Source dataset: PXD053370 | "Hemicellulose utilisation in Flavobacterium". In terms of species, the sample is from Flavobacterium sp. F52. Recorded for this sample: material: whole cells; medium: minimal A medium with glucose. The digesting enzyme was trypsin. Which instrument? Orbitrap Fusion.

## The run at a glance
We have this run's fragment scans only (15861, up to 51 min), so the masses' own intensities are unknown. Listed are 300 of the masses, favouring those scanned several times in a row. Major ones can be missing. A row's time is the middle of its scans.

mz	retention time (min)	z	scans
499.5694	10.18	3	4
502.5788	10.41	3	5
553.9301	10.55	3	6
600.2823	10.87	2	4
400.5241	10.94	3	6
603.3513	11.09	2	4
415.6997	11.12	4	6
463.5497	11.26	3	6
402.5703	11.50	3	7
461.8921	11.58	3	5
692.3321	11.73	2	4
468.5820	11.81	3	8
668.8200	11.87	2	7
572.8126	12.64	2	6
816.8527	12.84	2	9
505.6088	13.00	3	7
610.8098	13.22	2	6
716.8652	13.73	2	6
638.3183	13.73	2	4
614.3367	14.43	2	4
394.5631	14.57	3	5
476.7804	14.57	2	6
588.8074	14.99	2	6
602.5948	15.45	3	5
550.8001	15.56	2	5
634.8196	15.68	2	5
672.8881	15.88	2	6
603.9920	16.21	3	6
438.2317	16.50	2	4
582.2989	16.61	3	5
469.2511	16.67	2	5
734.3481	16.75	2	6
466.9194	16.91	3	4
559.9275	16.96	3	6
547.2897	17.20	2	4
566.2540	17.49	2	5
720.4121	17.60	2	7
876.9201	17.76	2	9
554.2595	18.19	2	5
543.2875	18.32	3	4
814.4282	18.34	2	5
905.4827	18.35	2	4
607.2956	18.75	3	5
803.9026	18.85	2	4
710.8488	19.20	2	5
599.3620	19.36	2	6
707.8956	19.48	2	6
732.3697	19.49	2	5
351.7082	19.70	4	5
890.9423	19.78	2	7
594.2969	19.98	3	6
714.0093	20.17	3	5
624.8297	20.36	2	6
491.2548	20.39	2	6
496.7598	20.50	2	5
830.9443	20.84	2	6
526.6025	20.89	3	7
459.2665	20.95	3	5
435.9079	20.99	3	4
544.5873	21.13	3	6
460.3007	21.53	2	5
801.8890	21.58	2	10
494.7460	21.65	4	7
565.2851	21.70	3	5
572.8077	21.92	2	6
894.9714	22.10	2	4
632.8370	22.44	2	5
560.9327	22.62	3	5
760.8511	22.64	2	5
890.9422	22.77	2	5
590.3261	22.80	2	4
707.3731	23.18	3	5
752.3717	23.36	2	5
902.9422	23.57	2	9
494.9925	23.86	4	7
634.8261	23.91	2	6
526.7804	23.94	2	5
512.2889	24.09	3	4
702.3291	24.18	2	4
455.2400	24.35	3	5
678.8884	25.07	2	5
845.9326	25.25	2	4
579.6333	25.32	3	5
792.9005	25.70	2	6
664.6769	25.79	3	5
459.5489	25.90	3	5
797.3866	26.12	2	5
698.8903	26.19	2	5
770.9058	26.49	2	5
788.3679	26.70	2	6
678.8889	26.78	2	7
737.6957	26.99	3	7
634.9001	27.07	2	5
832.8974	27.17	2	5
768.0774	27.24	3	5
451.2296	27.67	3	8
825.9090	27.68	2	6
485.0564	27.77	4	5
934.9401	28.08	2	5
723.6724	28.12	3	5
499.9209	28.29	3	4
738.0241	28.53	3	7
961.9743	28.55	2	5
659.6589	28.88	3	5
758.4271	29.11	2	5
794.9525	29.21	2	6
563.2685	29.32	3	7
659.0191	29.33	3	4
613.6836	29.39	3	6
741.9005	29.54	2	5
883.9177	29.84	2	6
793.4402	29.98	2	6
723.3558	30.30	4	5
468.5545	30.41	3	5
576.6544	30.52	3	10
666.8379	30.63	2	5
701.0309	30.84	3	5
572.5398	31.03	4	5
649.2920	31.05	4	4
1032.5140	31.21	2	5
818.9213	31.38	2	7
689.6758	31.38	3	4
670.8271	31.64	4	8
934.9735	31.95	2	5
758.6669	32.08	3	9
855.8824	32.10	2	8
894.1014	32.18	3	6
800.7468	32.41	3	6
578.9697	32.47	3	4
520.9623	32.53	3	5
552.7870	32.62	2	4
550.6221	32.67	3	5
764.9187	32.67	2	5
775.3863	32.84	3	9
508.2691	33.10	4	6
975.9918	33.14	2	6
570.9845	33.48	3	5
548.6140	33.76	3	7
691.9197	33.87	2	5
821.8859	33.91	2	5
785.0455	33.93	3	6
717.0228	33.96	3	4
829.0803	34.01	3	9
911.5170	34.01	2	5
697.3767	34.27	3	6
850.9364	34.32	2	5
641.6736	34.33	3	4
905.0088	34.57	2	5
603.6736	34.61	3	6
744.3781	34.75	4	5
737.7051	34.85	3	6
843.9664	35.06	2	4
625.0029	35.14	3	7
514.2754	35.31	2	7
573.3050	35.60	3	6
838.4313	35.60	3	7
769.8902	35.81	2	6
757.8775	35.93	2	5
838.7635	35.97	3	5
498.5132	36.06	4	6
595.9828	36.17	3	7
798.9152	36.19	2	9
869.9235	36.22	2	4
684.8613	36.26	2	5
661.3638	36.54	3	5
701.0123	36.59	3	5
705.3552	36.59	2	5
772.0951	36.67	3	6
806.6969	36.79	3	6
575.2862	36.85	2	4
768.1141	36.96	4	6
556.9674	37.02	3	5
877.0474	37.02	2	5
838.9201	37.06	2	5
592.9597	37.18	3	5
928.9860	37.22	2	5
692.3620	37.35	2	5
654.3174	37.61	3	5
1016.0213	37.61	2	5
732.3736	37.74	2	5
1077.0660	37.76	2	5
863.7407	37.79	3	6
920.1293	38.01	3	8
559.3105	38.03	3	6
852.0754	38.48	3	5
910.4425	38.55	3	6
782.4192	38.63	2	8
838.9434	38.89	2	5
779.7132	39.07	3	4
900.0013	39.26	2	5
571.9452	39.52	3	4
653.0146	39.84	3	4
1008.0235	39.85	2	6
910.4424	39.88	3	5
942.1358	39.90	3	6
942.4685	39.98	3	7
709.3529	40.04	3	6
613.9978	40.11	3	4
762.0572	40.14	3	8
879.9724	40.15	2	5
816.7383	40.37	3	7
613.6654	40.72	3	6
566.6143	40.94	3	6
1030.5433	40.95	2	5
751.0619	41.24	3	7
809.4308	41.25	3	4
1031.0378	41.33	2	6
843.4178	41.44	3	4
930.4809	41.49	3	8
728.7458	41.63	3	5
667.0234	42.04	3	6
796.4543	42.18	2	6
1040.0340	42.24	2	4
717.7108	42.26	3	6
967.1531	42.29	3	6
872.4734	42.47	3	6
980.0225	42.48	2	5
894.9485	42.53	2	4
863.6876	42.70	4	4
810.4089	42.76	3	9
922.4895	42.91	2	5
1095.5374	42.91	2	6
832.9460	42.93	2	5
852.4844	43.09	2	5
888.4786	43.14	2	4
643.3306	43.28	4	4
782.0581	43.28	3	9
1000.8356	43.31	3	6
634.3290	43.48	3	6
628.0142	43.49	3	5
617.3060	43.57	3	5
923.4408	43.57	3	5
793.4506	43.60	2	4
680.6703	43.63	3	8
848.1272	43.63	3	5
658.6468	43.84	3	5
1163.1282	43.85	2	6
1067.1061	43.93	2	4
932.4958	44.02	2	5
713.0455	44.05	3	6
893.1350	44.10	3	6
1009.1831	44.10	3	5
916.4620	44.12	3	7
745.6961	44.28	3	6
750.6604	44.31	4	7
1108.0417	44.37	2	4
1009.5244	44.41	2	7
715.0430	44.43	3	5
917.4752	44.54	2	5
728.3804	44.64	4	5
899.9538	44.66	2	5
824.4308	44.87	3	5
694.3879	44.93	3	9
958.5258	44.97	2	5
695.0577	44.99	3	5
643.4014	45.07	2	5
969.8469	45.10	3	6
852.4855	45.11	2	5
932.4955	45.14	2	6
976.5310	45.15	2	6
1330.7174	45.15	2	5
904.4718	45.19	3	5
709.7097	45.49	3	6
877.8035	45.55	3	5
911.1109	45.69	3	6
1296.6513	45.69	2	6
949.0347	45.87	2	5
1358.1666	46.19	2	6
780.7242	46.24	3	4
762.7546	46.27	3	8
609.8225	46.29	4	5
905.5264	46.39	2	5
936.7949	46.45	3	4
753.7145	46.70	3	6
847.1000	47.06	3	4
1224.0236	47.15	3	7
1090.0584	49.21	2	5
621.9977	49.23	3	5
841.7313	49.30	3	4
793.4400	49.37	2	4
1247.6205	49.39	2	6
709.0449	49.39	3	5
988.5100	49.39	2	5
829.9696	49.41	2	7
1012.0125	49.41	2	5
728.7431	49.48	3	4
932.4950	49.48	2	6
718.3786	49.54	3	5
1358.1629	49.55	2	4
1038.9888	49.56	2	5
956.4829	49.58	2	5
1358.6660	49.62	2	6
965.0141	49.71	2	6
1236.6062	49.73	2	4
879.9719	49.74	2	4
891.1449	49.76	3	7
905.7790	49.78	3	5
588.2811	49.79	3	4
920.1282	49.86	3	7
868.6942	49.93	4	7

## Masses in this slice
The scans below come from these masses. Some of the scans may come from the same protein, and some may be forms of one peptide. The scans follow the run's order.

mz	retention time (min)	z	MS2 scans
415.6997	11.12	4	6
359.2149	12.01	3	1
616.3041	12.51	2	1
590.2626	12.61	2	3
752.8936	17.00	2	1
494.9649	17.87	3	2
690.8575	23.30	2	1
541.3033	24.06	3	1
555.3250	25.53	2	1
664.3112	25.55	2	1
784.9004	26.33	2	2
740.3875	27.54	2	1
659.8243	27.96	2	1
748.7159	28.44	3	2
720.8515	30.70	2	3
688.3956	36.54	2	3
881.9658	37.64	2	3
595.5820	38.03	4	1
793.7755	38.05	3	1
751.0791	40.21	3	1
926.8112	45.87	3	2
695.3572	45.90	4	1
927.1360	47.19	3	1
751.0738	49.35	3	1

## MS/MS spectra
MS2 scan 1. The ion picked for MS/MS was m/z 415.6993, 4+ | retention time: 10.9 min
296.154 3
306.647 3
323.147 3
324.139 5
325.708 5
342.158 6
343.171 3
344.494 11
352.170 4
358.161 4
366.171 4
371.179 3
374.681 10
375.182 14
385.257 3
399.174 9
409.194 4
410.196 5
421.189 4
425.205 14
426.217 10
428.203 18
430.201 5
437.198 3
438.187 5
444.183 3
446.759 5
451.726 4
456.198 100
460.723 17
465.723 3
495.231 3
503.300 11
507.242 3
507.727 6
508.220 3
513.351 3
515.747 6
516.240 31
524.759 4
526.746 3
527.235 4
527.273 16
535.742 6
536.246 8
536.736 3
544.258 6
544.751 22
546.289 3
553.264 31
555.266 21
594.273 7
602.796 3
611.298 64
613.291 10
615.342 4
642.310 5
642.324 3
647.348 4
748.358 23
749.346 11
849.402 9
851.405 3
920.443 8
Best match: HGFGGVGQATHGQHNR
Est. probability: 0.99
Assigned peaks: [(426.217, "y3"), (611.298, "y5"), (748.358, "y6"), (374.681, "y6(2+)"), (849.402, "y7"), (425.205, "y7(2+)"), (920.443, "y8"), (460.723, "y8(2+)"), (524.759, "y9(2+)"), (553.264, "y10(2+)"), (602.796, "y11(2+)"), (342.158, "b3"), (399.174, "b4"), (456.198, "b5"), (555.266, "b6"), (306.647, "b7(2+)"), (409.194, "y3-NH3"), (366.171, "y6-NH3(2+)"), (515.747, "y9-H2O(2+)"), (544.258, "y10-H2O(2+)"), (438.187, "b5-H2O"), (594.273, "b7-H2O"), (516.240, "b11-H2O(2+)"), (544.751, "b12-H2O(2+)"), (371.179, "a4"), (428.203, "a5"), (527.273, "a6"), (323.147, "int(HGQ)")]

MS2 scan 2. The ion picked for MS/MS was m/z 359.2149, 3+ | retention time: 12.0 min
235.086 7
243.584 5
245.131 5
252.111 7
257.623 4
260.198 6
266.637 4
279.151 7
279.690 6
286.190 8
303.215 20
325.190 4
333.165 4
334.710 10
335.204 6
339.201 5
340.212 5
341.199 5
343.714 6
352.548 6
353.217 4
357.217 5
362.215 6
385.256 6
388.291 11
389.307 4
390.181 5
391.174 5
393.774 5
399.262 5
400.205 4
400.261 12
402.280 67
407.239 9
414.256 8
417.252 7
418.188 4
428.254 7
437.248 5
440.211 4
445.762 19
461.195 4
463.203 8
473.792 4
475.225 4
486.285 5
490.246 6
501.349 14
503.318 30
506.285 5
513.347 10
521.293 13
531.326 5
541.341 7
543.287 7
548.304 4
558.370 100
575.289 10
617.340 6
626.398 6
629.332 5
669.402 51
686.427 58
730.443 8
Best match: GKGFQGVVKR
Est. probability: 0.99
Assigned peaks: [(303.215, "y2"), (402.280, "y3"), (501.349, "y4"), (558.370, "y5"), (279.690, "y5(2+)"), (686.427, "y6"), (343.714, "y6(2+)"), (417.252, "y7(2+)"), (445.762, "y8(2+)"), (575.289, "b6"), (286.190, "y2-NH3"), (385.256, "y3-NH3"), (541.341, "y5-NH3"), (669.402, "y6-NH3"), (335.204, "y6-NH3(2+)"), (437.248, "y8-NH3(2+)"), (353.217, "prec-H2O(3+)")]
Probably co-isolated: NHPNIDKLK, 3+, precursor 360.20. Ions: y2 260.198, y3 388.291, b4 463.203, y4 503.318, y6 730.443

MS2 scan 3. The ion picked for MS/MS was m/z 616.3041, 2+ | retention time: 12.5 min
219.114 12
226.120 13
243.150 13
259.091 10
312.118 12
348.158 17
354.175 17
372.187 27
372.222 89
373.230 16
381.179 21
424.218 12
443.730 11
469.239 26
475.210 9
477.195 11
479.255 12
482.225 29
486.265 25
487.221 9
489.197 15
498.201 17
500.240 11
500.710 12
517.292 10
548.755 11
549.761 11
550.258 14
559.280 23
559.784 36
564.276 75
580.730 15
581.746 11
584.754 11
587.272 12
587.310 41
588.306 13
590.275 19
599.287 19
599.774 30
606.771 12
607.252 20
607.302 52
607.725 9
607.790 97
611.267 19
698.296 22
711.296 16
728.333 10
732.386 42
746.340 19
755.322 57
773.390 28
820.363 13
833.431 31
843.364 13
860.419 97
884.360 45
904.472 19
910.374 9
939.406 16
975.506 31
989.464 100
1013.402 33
Best match: NKESWTNPQK
Est. probability: 0.99
Assigned peaks: [(372.222, "y3"), (486.265, "y4"), (587.310, "y5"), (773.390, "y6"), (860.419, "y7"), (989.464, "y8"), (559.280, "y9(2+)"), (372.187, "b3"), (746.340, "b6"), (469.239, "y4-NH3"), (226.120, "b2-NH3"), (354.175, "b3-H2O"), (728.333, "b6-H2O"), (843.364, "b7-NH3"), (607.302, "prec-H2O(2+)"), (607.790, "prec-NH3(2+)")]

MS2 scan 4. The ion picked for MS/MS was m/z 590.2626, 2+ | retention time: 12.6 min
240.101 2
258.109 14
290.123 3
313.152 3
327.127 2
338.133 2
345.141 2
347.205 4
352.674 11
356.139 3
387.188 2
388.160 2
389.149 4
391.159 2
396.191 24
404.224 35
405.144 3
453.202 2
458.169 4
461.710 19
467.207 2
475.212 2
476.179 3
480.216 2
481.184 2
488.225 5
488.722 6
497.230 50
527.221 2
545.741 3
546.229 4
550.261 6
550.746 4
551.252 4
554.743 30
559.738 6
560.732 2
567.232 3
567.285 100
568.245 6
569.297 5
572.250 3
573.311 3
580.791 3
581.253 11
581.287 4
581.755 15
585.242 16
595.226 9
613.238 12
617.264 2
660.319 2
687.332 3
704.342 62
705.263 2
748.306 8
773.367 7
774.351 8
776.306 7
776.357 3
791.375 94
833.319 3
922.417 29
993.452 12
Best match: ADAMSH(+15.99)FGTAR
Est. probability: 0.99
Assigned peaks: [(347.205, "y3"), (404.224, "y4"), (704.342, "y6"), (352.674, "y6(2+)"), (791.375, "y7"), (396.191, "y7(2+)"), (922.417, "y8"), (461.710, "y8(2+)"), (993.452, "y9"), (497.230, "y9(2+)"), (554.743, "y10(2+)"), (258.109, "b3"), (389.149, "b4"), (476.179, "b5"), (776.306, "b7"), (833.319, "b8"), (773.367, "y7-H2O"), (774.351, "y7-NH3"), (387.188, "y7-H2O(2+)"), (453.202, "y8-NH3(2+)"), (488.225, "y9-H2O(2+)"), (488.722, "y9-NH3(2+)"), (545.741, "y10-H2O(2+)"), (546.229, "y10-NH3(2+)"), (240.101, "b3-H2O"), (458.169, "b5-H2O"), (748.306, "a7"), (581.253, "prec-H2O(2+)"), (581.755, "prec-NH3(2+)"), (388.160, "int(SH(+15.99)F)"), (405.144, "int(DAMS)")]

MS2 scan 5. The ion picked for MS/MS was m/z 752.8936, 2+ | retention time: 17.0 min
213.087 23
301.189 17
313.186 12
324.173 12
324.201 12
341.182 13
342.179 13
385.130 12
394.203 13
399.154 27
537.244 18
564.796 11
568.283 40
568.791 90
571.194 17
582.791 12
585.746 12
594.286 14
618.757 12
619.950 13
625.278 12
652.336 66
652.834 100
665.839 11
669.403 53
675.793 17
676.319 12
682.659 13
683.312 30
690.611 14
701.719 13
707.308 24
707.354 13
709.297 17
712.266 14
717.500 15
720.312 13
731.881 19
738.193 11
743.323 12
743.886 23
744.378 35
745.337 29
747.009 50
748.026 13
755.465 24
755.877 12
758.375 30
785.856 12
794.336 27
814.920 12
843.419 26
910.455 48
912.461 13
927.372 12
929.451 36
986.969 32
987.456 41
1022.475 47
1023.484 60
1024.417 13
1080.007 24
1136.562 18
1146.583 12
Best match: LRAPGSVGASSYPSR
Est. probability: 0.60
Assigned peaks: [(582.791, "y12(2+)"), (1146.583, "b12"), (665.839, "b14(2+)"), (342.179, "y3-NH3"), (324.201, "b3-NH3"), (564.796, "b12-H2O(2+)"), (743.886, "prec-H2O(2+)"), (744.378, "prec-NH3(2+)")]

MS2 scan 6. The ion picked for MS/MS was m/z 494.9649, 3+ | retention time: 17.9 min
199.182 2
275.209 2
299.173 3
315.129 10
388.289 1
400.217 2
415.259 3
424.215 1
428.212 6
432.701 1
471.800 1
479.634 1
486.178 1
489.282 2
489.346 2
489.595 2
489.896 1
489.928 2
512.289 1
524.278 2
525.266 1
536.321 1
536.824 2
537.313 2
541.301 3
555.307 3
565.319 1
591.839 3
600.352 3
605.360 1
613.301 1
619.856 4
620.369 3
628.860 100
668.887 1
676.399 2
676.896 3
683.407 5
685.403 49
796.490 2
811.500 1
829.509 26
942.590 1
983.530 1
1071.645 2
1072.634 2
Best match: IIGQEIPKDTIKK
Est. probability: 0.99
Assigned peaks: [(275.209, "y2"), (388.289, "y3"), (489.346, "y4"), (829.509, "y7"), (415.259, "y7(2+)"), (942.590, "y8"), (471.800, "y8(2+)"), (1071.645, "y9"), (536.321, "y9(2+)"), (600.352, "y10(2+)"), (628.860, "y11(2+)"), (685.403, "y12(2+)"), (541.301, "b5"), (668.887, "b12(2+)"), (811.500, "y7-H2O"), (591.839, "y10-NH3(2+)"), (619.856, "y11-H2O(2+)"), (676.399, "y12-H2O(2+)"), (676.896, "y12-NH3(2+)"), (524.278, "b5-NH3"), (199.182, "a2"), (489.282, "prec-NH3(3+)"), (299.173, "int(IGQ)"), (315.129, "int(GQE)"), (428.212, "int(IGQE)"), (555.307, "int(PKDTI)"), (683.407, "int(PKDTIK)")]

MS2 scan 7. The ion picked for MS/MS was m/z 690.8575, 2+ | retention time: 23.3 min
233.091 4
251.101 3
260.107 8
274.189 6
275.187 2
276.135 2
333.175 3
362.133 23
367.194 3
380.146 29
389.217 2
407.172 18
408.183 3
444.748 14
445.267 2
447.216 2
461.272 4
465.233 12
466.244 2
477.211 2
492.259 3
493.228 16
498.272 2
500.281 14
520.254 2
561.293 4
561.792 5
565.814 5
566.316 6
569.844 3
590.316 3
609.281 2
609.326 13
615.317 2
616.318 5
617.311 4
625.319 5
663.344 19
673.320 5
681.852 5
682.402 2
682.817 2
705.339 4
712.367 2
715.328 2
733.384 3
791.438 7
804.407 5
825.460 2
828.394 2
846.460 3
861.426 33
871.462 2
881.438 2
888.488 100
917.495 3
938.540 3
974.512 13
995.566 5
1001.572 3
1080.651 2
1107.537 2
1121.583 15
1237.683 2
Best match: YSEIPKYPEVR
Est. probability: 0.99
Assigned peaks: [(274.189, "y2"), (500.281, "y4"), (663.344, "y5"), (791.438, "y6"), (888.488, "y7"), (444.748, "y7(2+)"), (1001.572, "y8"), (565.814, "y9(2+)"), (609.326, "y10(2+)"), (251.101, "b2"), (380.146, "b3"), (493.228, "b4"), (881.438, "b7"), (1107.537, "b9"), (871.462, "y7-NH3"), (233.091, "b2-H2O"), (362.133, "b3-H2O"), (465.233, "a4"), (681.852, "prec-H2O(2+)"), (389.217, "int(PKY)"), (566.316, "y9(2+) M+1")]

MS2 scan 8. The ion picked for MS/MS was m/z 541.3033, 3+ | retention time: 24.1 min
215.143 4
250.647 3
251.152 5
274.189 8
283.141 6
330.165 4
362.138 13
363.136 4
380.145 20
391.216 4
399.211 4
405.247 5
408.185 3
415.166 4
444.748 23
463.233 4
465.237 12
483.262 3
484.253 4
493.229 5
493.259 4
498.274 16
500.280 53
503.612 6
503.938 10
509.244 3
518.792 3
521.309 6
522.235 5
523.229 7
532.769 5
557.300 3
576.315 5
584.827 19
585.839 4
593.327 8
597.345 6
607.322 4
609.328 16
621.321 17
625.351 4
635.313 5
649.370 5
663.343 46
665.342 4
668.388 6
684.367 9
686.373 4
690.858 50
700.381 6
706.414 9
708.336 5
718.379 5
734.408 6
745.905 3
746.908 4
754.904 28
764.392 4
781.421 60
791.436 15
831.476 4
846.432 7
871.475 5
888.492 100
Against scan 7, this peptide measures about 241.19 Da heavier. Recurring here: scan 7's y2, y4, y5, y6, y7, y7(2+) and y10(2+). Moved by the same mass: scan 7's b3 to 621.321 (b5 here), b4 to 734.408 (b6 here).
Best match: IKYSEIPKYPEVR
Est. probability: 0.99
Assigned peaks: [(274.189, "y2"), (500.280, "y4"), (250.647, "y4(2+)"), (663.343, "y5"), (791.436, "y6"), (888.492, "y7"), (444.748, "y7(2+)"), (609.328, "y10(2+)"), (690.858, "y11(2+)"), (754.904, "y12(2+)"), (405.247, "b3"), (621.321, "b5"), (734.408, "b6"), (871.475, "y7-NH3"), (557.300, "y9-NH3(2+)"), (745.905, "y12-H2O(2+)"), (593.327, "a5"), (706.414, "a6"), (330.165, "int(SEI)"), (380.145, "int(YSE)"), (493.229, "int(YSEI)")]

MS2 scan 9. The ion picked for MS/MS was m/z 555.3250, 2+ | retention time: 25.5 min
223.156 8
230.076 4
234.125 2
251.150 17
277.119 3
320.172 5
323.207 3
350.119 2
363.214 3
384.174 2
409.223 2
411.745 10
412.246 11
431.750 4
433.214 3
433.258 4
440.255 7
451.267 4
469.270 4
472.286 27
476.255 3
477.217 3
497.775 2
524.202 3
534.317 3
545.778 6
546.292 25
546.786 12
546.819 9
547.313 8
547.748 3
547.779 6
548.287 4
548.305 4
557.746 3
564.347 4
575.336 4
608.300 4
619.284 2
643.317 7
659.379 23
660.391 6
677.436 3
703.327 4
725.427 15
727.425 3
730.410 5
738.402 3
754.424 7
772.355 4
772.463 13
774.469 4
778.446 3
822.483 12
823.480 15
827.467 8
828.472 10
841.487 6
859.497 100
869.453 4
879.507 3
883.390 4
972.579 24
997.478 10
Best match: HLSLLISGNR
Est. probability: 0.99
Assigned peaks: [(433.214, "y4"), (546.292, "y5"), (659.379, "y6"), (772.463, "y7"), (859.497, "y8"), (972.579, "y9"), (251.150, "b2"), (451.267, "b4"), (564.347, "b5"), (677.436, "b6"), (841.487, "y8-H2O"), (320.172, "b3-H2O"), (433.258, "b4-H2O"), (223.156, "a2")]

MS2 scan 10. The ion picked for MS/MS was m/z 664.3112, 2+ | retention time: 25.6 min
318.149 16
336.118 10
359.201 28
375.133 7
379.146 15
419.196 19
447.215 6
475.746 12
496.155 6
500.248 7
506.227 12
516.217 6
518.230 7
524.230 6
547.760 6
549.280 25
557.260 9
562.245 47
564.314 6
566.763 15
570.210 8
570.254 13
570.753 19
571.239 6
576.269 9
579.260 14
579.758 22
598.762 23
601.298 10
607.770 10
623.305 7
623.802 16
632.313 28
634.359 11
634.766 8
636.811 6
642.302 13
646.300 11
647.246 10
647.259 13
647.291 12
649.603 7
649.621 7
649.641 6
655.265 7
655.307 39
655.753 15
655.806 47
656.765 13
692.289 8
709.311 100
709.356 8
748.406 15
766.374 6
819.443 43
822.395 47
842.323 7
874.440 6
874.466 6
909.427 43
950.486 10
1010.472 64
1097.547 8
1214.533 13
Best match: IGM(+15.99)TSIFDENGK
Est. probability: 0.99
Assigned peaks: [(447.215, "y4"), (562.245, "y5"), (709.311, "y6"), (822.395, "y7"), (909.427, "y8"), (1010.472, "y9"), (579.260, "y10(2+)"), (1214.533, "y11"), (607.770, "y11(2+)"), (318.149, "b3"), (419.196, "b4"), (506.227, "b5"), (766.374, "b7"), (692.289, "y6-NH3"), (570.254, "y10-H2O(2+)"), (570.753, "y10-NH3(2+)"), (598.762, "y11-H2O(2+)"), (601.298, "b6-H2O"), (632.313, "prec-CH4SO(2+)"), (655.307, "prec-H2O(2+)"), (655.806, "prec-NH3(2+)")]

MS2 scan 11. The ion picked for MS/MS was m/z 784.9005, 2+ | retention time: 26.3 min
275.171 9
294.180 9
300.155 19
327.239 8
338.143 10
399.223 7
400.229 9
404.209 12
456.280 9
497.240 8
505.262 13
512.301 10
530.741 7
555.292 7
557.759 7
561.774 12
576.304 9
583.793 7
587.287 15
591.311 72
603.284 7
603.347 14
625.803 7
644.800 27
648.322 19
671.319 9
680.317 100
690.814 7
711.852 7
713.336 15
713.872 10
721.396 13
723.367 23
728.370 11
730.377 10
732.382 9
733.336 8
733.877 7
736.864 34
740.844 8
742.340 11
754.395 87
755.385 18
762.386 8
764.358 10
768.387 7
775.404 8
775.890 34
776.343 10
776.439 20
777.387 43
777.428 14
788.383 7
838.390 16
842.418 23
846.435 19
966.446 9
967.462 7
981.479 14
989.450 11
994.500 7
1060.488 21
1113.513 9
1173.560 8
Best match: KVVEFQDFATEQK
Est. probability: 0.99
Assigned peaks: [(275.171, "y2"), (404.209, "y3"), (505.262, "y4"), (576.304, "y5"), (723.367, "y6"), (838.390, "y7"), (966.446, "y8"), (1113.513, "y9"), (671.319, "y11(2+)"), (327.239, "b3"), (456.280, "b4"), (603.347, "b5"), (846.435, "b7"), (711.852, "b12(2+)"), (775.890, "prec-H2O(2+)")]

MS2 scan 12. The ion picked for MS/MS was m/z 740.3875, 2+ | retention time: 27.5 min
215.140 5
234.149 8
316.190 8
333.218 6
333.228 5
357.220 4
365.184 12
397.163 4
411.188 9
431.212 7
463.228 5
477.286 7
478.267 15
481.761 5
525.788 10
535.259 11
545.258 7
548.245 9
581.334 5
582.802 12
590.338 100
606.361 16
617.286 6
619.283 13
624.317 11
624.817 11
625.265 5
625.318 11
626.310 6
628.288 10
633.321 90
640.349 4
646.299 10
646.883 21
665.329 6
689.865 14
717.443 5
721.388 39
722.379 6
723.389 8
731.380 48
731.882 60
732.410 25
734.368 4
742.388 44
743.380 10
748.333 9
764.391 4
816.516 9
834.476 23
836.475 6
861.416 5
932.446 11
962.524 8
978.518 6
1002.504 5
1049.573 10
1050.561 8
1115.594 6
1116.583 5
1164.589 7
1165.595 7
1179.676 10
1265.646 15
Best match: TLTDAQIDKIM(+15.99)SK
Est. probability: 0.99
Assigned peaks: [(234.149, "y2"), (978.518, "y8"), (1049.573, "y9"), (1164.589, "y10"), (582.802, "y10(2+)"), (1265.646, "y11"), (633.321, "y11(2+)"), (689.865, "y12(2+)"), (215.140, "b2"), (316.190, "b3"), (431.212, "b4"), (743.380, "b7"), (624.317, "y11-H2O(2+)"), (624.817, "y11-NH3(2+)"), (731.380, "prec-H2O(2+)"), (731.882, "prec-NH3(2+)"), (625.318, "y11-NH3(2+) M+1"), (1165.595, "y10 M+1")]

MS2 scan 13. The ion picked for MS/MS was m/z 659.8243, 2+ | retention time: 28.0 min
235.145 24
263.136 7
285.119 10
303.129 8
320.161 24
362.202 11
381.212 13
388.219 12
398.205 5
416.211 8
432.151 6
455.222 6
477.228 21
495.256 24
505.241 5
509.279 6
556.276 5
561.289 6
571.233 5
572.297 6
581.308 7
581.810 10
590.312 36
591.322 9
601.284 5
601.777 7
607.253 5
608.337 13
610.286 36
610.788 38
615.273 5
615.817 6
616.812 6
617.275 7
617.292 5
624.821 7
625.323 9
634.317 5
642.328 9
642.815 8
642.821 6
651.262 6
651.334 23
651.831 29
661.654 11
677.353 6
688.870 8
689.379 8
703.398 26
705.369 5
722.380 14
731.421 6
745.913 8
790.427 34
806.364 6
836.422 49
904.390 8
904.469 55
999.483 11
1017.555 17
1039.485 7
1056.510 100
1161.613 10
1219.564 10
Best match: VYGYNNINFSK
Est. probability: 0.99
Assigned peaks: [(381.212, "y3"), (495.256, "y4"), (608.337, "y5"), (722.380, "y6"), (836.422, "y7"), (999.483, "y8"), (1056.510, "y9"), (1219.564, "y10"), (610.286, "y10(2+)"), (263.136, "b2"), (320.161, "b3"), (1039.485, "y9-NH3"), (601.284, "y10-H2O(2+)"), (601.777, "y10-NH3(2+)"), (235.145, "a2"), (505.241, "int(YNNI)"), (610.788, "y10(2+) M+1")]

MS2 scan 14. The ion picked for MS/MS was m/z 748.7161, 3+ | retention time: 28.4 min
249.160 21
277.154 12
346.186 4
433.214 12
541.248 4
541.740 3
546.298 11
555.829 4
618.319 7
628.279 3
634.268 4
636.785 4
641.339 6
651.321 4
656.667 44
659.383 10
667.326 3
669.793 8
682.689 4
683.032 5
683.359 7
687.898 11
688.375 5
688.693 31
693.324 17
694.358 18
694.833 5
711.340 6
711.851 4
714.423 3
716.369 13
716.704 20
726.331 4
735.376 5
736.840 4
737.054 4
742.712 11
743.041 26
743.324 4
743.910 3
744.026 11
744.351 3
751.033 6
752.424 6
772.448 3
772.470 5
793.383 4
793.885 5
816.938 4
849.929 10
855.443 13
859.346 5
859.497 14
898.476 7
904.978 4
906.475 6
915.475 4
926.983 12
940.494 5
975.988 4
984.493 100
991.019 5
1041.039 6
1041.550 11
Relative to scan 9, the neutral mass is about 1134.49 Da heavier. Recurring here: scan 9's y4, y5, y6, y7 and y8.
Best match: YLN(+0.98)GYEEHKHLSLLISGNR
Est. probability: 0.99
Assigned peaks: [(346.186, "y3"), (433.214, "y4"), (546.298, "y5"), (659.383, "y6"), (772.470, "y7"), (859.497, "y8"), (687.898, "y12(2+)"), (752.424, "y13(2+)"), (816.938, "y14(2+)"), (898.476, "y15(2+)"), (926.983, "y16(2+)"), (984.493, "y17(2+)"), (656.667, "y17(3+)"), (1041.039, "y18(2+)"), (694.358, "y18(3+)"), (277.154, "b2"), (636.785, "b10(2+)"), (693.324, "b11(2+)"), (736.840, "b12(2+)"), (793.383, "b13(2+)"), (849.929, "b14(2+)"), (906.475, "b15(2+)"), (743.910, "y13-NH3(2+)"), (975.988, "y17-NH3(2+)"), (628.279, "b10-NH3(2+)"), (249.160, "a2"), (742.712, "prec-H2O(3+)"), (743.041, "prec-NH3(3+)"), (793.885, "b13(2+) M+1")]

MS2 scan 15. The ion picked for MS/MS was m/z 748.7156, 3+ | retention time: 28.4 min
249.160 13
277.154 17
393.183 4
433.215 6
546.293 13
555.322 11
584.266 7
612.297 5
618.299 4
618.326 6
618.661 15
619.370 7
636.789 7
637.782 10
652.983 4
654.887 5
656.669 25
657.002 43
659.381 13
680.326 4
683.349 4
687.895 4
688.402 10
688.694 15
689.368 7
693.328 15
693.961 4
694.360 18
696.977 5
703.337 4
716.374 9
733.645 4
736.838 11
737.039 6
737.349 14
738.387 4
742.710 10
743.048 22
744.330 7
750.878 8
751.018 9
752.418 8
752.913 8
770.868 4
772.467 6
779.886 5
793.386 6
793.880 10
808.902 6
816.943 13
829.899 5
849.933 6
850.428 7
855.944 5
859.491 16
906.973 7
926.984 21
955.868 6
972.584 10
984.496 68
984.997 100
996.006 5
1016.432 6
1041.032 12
Same precursor as scan 14 and at about the same time. Shared peaks include that scan's y12(2+), y13(2+), y14(2+), y16(2+), y17(2+), y17(3+), y18(2+) and y18(3+).
Best match: YLN(+0.98)GYEEHKHLSLLISGNR
Est. probability: 0.99
Assigned peaks: [(433.215, "y4"), (546.293, "y5"), (659.381, "y6"), (772.467, "y7"), (859.491, "y8"), (972.584, "y9"), (555.322, "y10(2+)"), (619.370, "y11(2+)"), (687.895, "y12(2+)"), (752.418, "y13(2+)"), (816.943, "y14(2+)"), (926.984, "y16(2+)"), (618.326, "y16(3+)"), (984.496, "y17(2+)"), (656.669, "y17(3+)"), (1041.032, "y18(2+)"), (694.360, "y18(3+)"), (277.154, "b2"), (636.789, "b10(2+)"), (693.328, "b11(2+)"), (736.838, "b12(2+)"), (793.386, "b13(2+)"), (849.933, "b14(2+)"), (249.160, "a2"), (742.710, "prec-H2O(3+)"), (743.048, "prec-NH3(3+)"), (657.002, "y17(3+) M+1"), (752.913, "y13(2+) M+1"), (850.428, "b14(2+) M+1"), (984.997, "y17(2+) M+1")]

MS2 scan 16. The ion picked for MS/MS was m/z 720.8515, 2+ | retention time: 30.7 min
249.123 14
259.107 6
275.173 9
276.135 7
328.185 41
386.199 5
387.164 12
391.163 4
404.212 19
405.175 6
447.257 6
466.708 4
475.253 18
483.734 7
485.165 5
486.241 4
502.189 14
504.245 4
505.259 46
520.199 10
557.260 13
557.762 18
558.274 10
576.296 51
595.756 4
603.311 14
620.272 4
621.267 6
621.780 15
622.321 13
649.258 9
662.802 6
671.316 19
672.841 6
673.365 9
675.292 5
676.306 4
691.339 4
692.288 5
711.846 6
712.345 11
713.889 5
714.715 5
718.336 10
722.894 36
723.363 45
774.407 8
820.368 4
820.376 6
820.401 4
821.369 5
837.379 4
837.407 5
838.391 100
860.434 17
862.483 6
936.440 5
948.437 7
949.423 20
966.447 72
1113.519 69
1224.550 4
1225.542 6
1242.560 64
Against scan 11, the neutral mass is about 128.10 Da lighter. Recurring here: scan 11's y3, y4, y5, y6, y7, y8, y9 and y11(2+). Moved by the same mass: scan 11's b4 to 328.185 (b3 here), b5 to 475.253 (b4 here), b7 to 718.336 (b6 here).
Best match: VVEFQDFATEQK
Est. probability: 0.99
Assigned peaks: [(275.173, "y2"), (404.212, "y3"), (505.259, "y4"), (576.296, "y5"), (723.363, "y6"), (838.391, "y7"), (966.447, "y8"), (1113.519, "y9"), (557.260, "y9(2+)"), (1242.560, "y10"), (621.780, "y10(2+)"), (671.316, "y11(2+)"), (328.185, "b3"), (475.253, "b4"), (603.311, "b5"), (718.336, "b6"), (936.440, "b8"), (386.199, "y3-H2O"), (820.376, "y7-H2O"), (821.369, "y7-NH3"), (948.437, "y8-H2O"), (949.423, "y8-NH3"), (1224.550, "y10-H2O"), (1225.542, "y10-NH3"), (662.802, "y11-NH3(2+)"), (447.257, "a4"), (711.846, "prec-H2O(2+)"), (276.135, "int(FQ)"), (387.164, "int(EFQ-H2O)"), (391.163, "int(FQD)"), (405.175, "int(EFQ)"), (504.245, "int(VEFQ)"), (520.199, "int(EFQD)")]

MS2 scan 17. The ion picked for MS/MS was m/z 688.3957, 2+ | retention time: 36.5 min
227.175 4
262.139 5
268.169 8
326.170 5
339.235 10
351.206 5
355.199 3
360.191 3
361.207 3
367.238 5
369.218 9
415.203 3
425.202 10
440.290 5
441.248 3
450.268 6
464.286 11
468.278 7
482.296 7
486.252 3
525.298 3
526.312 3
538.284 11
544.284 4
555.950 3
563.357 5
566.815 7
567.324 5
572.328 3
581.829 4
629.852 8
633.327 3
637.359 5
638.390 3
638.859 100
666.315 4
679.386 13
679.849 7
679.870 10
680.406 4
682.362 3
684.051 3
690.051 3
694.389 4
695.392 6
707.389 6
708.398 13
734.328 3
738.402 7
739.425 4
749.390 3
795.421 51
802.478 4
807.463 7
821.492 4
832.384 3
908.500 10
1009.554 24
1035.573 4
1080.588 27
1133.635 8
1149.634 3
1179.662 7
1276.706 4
Best match: VPVATIGTVLYDK
Est. probability: 0.99
Assigned peaks: [(262.139, "y2"), (425.202, "y3"), (538.284, "y4"), (637.359, "y5"), (738.402, "y6"), (795.421, "y7"), (908.500, "y8"), (1009.554, "y9"), (1080.588, "y10"), (1179.662, "y11"), (1276.706, "y12"), (638.859, "y12(2+)"), (367.238, "b4"), (468.278, "b5"), (638.390, "b7"), (739.425, "b8"), (581.829, "y11-NH3(2+)"), (629.852, "y12-H2O(2+)"), (450.268, "b5-H2O"), (563.357, "b6-H2O"), (339.235, "a4"), (679.386, "prec-H2O(2+)"), (679.870, "prec-NH3(2+)"), (482.296, "int(PVATI)")]

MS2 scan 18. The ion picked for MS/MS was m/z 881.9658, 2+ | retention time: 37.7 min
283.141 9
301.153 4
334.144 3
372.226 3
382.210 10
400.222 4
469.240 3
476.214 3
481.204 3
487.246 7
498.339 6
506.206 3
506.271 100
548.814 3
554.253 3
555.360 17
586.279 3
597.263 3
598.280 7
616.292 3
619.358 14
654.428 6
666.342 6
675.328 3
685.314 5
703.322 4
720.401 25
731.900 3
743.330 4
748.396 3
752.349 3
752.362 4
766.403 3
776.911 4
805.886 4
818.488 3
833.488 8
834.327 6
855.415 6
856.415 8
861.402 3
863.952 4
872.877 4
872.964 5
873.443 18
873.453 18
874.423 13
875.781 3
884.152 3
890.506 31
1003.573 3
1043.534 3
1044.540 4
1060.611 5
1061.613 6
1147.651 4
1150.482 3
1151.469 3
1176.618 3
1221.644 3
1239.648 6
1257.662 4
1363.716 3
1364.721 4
Best match: VNSVSDTGLGLTIPAYR
Est. probability: 0.99
Assigned peaks: [(506.271, "y4"), (619.358, "y5"), (720.401, "y6"), (833.488, "y7"), (890.506, "y8"), (1060.611, "y10"), (1363.716, "y13"), (731.900, "y14(2+)"), (301.153, "b3"), (400.222, "b4"), (487.246, "b5"), (703.322, "b7"), (1043.534, "b11"), (1257.662, "b13"), (766.403, "y15-H2O(2+)"), (283.141, "b3-H2O"), (382.210, "b4-H2O"), (469.240, "b5-H2O"), (685.314, "b7-H2O"), (855.415, "b9-H2O"), (1239.648, "b13-H2O"), (675.328, "a7"), (872.964, "prec-H2O(2+)"), (873.453, "prec-NH3(2+)"), (1061.613, "y10 M+1"), (1364.721, "y13 M+1")]

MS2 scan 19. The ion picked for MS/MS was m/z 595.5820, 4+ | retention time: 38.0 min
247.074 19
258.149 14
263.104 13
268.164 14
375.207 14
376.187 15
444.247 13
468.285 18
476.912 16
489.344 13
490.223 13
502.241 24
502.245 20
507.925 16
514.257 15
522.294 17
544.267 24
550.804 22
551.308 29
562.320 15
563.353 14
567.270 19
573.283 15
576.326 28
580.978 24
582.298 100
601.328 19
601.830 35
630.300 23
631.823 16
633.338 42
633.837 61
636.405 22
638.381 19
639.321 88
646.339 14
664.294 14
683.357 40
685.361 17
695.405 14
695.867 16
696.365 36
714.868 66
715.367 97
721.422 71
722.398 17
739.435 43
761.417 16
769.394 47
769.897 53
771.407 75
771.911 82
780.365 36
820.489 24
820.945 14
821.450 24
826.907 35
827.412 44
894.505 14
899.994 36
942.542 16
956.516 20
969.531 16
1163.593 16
Relative to scan 17, this peptide measures about 1003.52 Da heavier. The peaks in common include that scan's b5, b7 and b8.
Best match: VPVATIGTVLYDKEGAEFTIKK
Est. probability: 0.90
Assigned peaks: [(489.344, "y4"), (636.405, "y5"), (633.338, "y11(2+)"), (714.868, "y12(2+)"), (476.912, "y12(3+)"), (771.407, "y13(2+)"), (820.945, "y14(2+)"), (899.994, "y16(2+)"), (956.516, "y17(2+)"), (468.285, "b5"), (638.381, "b7"), (739.435, "b8"), (563.353, "b6-H2O"), (721.422, "b8-H2O"), (820.489, "b9-H2O"), (268.164, "int(PVA)"), (633.837, "y11(2+) M+1"), (715.367, "y12(2+) M+1"), (771.911, "y13(2+) M+1"), (821.450, "y14(2+) M+1")]

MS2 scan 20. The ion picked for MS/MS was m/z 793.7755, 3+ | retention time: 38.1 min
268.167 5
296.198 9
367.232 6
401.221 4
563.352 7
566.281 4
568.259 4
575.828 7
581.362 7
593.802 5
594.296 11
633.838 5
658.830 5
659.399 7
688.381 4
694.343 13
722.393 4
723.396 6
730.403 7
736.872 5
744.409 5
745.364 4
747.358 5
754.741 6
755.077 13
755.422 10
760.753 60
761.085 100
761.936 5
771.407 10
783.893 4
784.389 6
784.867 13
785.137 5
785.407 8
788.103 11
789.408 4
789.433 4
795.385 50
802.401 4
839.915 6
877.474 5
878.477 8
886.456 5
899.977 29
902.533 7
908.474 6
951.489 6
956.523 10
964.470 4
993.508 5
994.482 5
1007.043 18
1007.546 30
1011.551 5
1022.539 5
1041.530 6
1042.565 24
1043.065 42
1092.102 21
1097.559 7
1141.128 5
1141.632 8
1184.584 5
Same neutral mass as scan 19, at another charge and at about the same time. Recurring here: scan 19's y13(2+), y16(2+) and y17(2+).
Best match: VPVATIGTVLYDKEGAEFTIKK
Est. probability: 0.90
Assigned peaks: [(1022.539, "y9"), (575.828, "y10(2+)"), (771.407, "y13(2+)"), (899.977, "y16(2+)"), (956.523, "y17(2+)"), (1007.043, "y18(2+)"), (1042.565, "y19(2+)"), (1092.102, "y20(2+)"), (760.753, "y21(3+)"), (296.198, "b3"), (367.232, "b4"), (581.362, "b6"), (563.352, "b6-H2O"), (788.103, "prec-NH3(3+)"), (268.167, "int(PVA)"), (761.085, "y21(3+) M+1"), (1007.546, "y18(2+) M+1"), (1043.065, "y19(2+) M+1")]

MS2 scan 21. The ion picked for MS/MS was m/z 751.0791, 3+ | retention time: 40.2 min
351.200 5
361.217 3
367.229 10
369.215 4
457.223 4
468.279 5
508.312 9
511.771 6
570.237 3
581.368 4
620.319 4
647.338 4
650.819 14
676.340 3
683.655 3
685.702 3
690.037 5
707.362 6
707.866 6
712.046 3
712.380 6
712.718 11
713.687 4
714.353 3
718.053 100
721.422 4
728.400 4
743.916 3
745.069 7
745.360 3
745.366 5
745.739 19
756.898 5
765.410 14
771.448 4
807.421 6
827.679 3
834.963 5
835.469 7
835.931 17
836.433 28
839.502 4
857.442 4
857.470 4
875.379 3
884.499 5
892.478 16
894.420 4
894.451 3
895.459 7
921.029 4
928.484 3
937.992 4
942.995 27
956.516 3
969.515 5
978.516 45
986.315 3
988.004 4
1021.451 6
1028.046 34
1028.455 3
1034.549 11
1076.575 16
Relative to scan 19, the neutral mass is about 128.08 Da lighter. The peaks in common include that scan's b5. Moved by the same mass, divided by the ion's charge: that scan's y5 to 508.312 (y4 here), y12(2+) to 650.819 (y11(2+) here), y13(2+) to 707.362 (y12(2+) here), y14(2+) to 756.898 (y13(2+) here), y17(2+) to 892.478 (y16(2+) here).
Best match: VPVATIGTVLYDKEGAEFTIK
Est. probability: 0.99
Assigned peaks: [(508.312, "y4"), (765.410, "y7"), (894.451, "y8"), (650.819, "y11(2+)"), (707.362, "y12(2+)"), (756.898, "y13(2+)"), (807.421, "y14(2+)"), (835.931, "y15(2+)"), (892.478, "y16(2+)"), (942.995, "y17(2+)"), (978.516, "y18(2+)"), (1028.046, "y19(2+)"), (685.702, "y19(3+)"), (1076.575, "y20(2+)"), (718.053, "y20(3+)"), (367.229, "b4"), (468.279, "b5"), (581.368, "b6"), (969.515, "y18-H2O(2+)"), (721.422, "b8-H2O"), (988.004, "b19-NH3(2+)"), (745.069, "prec-H2O(3+)"), (707.866, "y12(2+) M+1"), (836.433, "y15(2+) M+1")]

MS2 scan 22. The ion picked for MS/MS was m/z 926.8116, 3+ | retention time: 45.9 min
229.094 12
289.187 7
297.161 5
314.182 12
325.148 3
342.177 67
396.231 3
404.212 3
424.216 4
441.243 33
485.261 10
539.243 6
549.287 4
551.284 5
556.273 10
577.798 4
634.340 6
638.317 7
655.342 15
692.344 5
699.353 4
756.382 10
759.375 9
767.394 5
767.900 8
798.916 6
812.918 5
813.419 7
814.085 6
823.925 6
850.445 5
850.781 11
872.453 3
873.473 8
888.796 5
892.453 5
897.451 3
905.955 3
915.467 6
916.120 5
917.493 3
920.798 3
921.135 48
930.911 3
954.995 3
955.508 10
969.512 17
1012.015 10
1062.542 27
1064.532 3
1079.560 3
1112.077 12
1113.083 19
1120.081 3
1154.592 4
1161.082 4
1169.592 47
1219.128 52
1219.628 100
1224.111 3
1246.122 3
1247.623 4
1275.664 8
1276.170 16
Best match: NNIVDVTNYVLHELGQPLHAFDAAK
Est. probability: 0.99
Assigned peaks: [(289.187, "y3"), (404.212, "y4"), (551.284, "y5"), (759.375, "y7"), (872.453, "y8"), (969.512, "y9"), (485.261, "y9(2+)"), (549.287, "y10(2+)"), (1154.592, "y11"), (577.798, "y11(2+)"), (634.340, "y12(2+)"), (767.394, "y14(2+)"), (823.925, "y15(2+)"), (873.473, "y16(2+)"), (954.995, "y17(2+)"), (1012.015, "y18(2+)"), (1062.542, "y19(2+)"), (1112.077, "y20(2+)"), (1169.592, "y21(2+)"), (1219.128, "y22(2+)"), (1275.664, "y23(2+)"), (850.781, "y23(3+)"), (888.796, "y24(3+)"), (229.094, "b2"), (342.177, "b3"), (441.243, "b4"), (556.273, "b5"), (655.342, "b6"), (756.382, "b7"), (812.918, "b14(2+)"), (1079.560, "y10-H2O"), (1161.082, "y21-NH3(2+)"), (325.148, "b3-NH3"), (424.216, "b4-NH3"), (539.243, "b5-NH3"), (638.317, "b6-NH3"), (314.182, "a3"), (920.798, "prec-H2O(3+)"), (921.135, "prec-NH3(3+)"), (767.900, "y14(2+) M+1"), (813.419, "b14(2+) M+1"), (1219.628, "y22(2+) M+1"), (1276.170, "y23(2+) M+1")]

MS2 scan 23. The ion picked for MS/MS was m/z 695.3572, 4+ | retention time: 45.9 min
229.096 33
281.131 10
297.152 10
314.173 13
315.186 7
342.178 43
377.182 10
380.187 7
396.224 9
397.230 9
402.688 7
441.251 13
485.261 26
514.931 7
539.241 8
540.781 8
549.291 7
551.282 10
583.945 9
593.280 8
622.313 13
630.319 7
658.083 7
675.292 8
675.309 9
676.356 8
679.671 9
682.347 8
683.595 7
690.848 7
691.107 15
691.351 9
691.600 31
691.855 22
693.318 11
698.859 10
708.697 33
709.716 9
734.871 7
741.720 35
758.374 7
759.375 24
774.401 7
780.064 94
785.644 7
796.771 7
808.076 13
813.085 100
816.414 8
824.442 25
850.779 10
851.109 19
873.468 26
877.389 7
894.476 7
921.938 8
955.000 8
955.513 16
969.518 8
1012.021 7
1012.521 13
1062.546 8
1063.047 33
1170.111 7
The same neutral mass as scan 22, at another charge and at about the same time. Shared peaks include scan 22's y9, y9(2+), y10(2+), y16(2+), y17(2+), y18(2+), y19(2+) and y23(3+).
Best match: NNIVDVTNYVLHELGQPLHAFDAAK
Est. probability: 0.99
Assigned peaks: [(551.282, "y5"), (622.313, "y6"), (759.375, "y7"), (380.187, "y7(2+)"), (969.518, "y9"), (485.261, "y9(2+)"), (549.291, "y10(2+)"), (698.859, "y13(2+)"), (873.468, "y16(2+)"), (955.000, "y17(2+)"), (1012.021, "y18(2+)"), (1062.546, "y19(2+)"), (708.697, "y19(3+)"), (741.720, "y20(3+)"), (780.064, "y21(3+)"), (813.085, "y22(3+)"), (850.779, "y23(3+)"), (229.096, "b2"), (342.178, "b3"), (441.251, "b4"), (691.855, "b12(2+)"), (540.781, "y10-NH3(2+)"), (539.241, "b5-NH3"), (690.848, "prec-H2O(4+)"), (691.107, "prec-NH3(4+)"), (314.173, "int(VDV)"), (377.182, "int(NYV)"), (396.224, "int(LGQP)"), (851.109, "y23(3+) M+1"), (1012.521, "y18(2+) M+1")]

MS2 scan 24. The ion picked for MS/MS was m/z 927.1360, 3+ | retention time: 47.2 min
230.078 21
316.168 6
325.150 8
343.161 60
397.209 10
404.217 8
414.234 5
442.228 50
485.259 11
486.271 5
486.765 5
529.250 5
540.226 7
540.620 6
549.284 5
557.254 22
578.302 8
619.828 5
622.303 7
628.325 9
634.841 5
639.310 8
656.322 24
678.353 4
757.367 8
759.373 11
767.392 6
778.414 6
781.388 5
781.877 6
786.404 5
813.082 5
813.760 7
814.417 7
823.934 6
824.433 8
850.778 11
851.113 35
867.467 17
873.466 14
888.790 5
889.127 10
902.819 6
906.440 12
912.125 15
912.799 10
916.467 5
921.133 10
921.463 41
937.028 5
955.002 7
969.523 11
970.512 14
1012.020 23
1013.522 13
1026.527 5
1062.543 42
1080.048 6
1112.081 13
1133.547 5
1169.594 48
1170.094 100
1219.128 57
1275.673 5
Against scan 22, this peptide measures about 0.97 Da heavier. The peaks in common include scan 22's y18(2+), y19(2+), y20(2+), y21(2+), y22(2+), y23(2+), y23(3+) and y24(3+). Shifted by that mass: that scan's b5 to 557.254, b6 to 656.322, b7 to 757.367.
Best match: N(+0.98)NIVDVTNYVLHELGQPLHAFDAAK
Est. probability: 0.55
Other candidates: NN(+0.98)IVDVTNYVLHELGQPLHAFDAAK (prob. 0.40)
Assigned peaks, assuming the first: [(404.217, "y4"), (759.373, "y7"), (969.523, "y9"), (485.259, "y9(2+)"), (549.284, "y10(2+)"), (767.392, "y14(2+)"), (823.934, "y15(2+)"), (873.466, "y16(2+)"), (955.002, "y17(2+)"), (1012.020, "y18(2+)"), (1062.543, "y19(2+)"), (1112.081, "y20(2+)"), (1169.594, "y21(2+)"), (1219.128, "y22(2+)"), (813.082, "y22(3+)"), (1275.673, "y23(2+)"), (850.778, "y23(3+)"), (888.790, "y24(3+)"), (230.078, "b2"), (343.161, "b3"), (442.228, "b4"), (557.254, "b5"), (656.322, "b6"), (757.367, "b7"), (1133.547, "b10"), (325.150, "b3-H2O"), (540.226, "b5-NH3"), (414.234, "a4"), (628.325, "a6"), (921.133, "prec-H2O(3+)"), (921.463, "prec-NH3(3+)"), (824.433, "y15(2+) M+1"), (889.127, "y24(3+) M+1"), (1170.094, "y21(2+) M+1")]

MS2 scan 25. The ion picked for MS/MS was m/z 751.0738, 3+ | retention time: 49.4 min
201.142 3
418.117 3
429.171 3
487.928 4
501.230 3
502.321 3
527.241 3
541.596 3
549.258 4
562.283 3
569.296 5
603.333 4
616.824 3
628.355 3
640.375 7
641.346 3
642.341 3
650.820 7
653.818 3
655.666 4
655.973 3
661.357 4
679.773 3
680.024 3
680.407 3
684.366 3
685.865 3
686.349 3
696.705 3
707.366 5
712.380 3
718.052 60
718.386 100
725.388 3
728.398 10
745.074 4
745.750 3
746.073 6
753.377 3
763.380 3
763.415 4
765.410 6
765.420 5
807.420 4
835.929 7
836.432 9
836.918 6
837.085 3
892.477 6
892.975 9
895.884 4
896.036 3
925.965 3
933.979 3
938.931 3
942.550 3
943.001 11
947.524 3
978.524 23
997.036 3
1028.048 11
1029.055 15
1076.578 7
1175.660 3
The same precursor as scan 21, but 9 min later. Shared peaks include scan 21's y14(2+), y15(2+), y16(2+), y17(2+), y18(2+), y19(2+), y20(2+) and y20(3+).
Best match: VPVATIGTVLYDKEGAEFTIK
Est. probability: 0.99
Assigned peaks: [(765.410, "y7"), (569.296, "y10(2+)"), (650.820, "y11(2+)"), (707.366, "y12(2+)"), (807.420, "y14(2+)"), (835.929, "y15(2+)"), (892.477, "y16(2+)"), (943.001, "y17(2+)"), (978.524, "y18(2+)"), (1028.048, "y19(2+)"), (1076.578, "y20(2+)"), (718.052, "y20(3+)"), (933.979, "y17-H2O(2+)"), (763.415, "b15-H2O(2+)"), (745.074, "prec-H2O(3+)"), (718.386, "y20(3+) M+1"), (836.432, "y15(2+) M+1"), (892.975, "y16(2+) M+1")]

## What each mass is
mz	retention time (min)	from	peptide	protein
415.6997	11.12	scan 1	HGFGGVGQATHGQHNR	rplC
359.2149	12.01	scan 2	GKGFQGVVKR	rplC
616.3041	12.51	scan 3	NKESWTNPQK	pheT
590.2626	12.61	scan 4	ADAMSH(+15.99)FGTAR	pheT
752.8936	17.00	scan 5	LRAPGSVGASSYPSR (uncertain)	rplC, if the peptide is right
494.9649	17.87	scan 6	IIGQEIPKDTIKK	pheT
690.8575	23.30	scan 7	YSEIPKYPEVR	pheT
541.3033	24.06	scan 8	IKYSEIPKYPEVR	pheT
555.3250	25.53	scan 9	HLSLLISGNR	pheT
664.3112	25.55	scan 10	IGM(+15.99)TSIFDENGK	rplC
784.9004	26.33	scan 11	KVVEFQDFATEQK	rplC
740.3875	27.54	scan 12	TLTDAQIDKIM(+15.99)SK	pheT
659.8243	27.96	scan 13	VYGYNNINFSK	pheT
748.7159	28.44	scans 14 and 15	YLN(+0.98)GYEEHKHLSLLISGNR	pheT
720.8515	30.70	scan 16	VVEFQDFATEQK	rplC
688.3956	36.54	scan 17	VPVATIGTVLYDK	pheT
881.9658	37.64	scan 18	VNSVSDTGLGLTIPAYR	pheT
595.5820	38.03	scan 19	VPVATIGTVLYDKEGAEFTIKK	pheT
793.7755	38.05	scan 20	VPVATIGTVLYDKEGAEFTIKK	pheT
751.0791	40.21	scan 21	VPVATIGTVLYDKEGAEFTIK	pheT
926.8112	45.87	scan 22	NNIVDVTNYVLHELGQPLHAFDAAK	pheT
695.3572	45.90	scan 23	NNIVDVTNYVLHELGQPLHAFDAAK	pheT
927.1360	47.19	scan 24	N(+0.98)NIVDVTNYVLHELGQPLHAFDAAK (site uncertain)	pheT
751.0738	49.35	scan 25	VPVATIGTVLYDKEGAEFTIK	pheT

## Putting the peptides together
- Scans 1, 2, 10, 11 and 16: 5 peptides of Large ribosomal subunit protein uL3 (rplC, A0AAC9D4B3, Flavobacterium anhuiense). These scans cover residues 9-20, 78-90 and 114-139 of its 205 residues. Scan 5 may belong here too.
- Scans 3, 4, 6, 7, 8, 9, 12, 13, 14, 15, 17, 18, 19, 20, 21, 22, 23, 24 and 25: 14 peptides of Phenylalanine--tRNA ligase beta subunit (pheT, A0AAC9D3I0, Flavobacterium anhuiense). These scans cover residues 93-114, 175-185, 260-284, 428-440, 449-465, 481-491, 595-623, 707-719 and 780-792 of its 806 residues.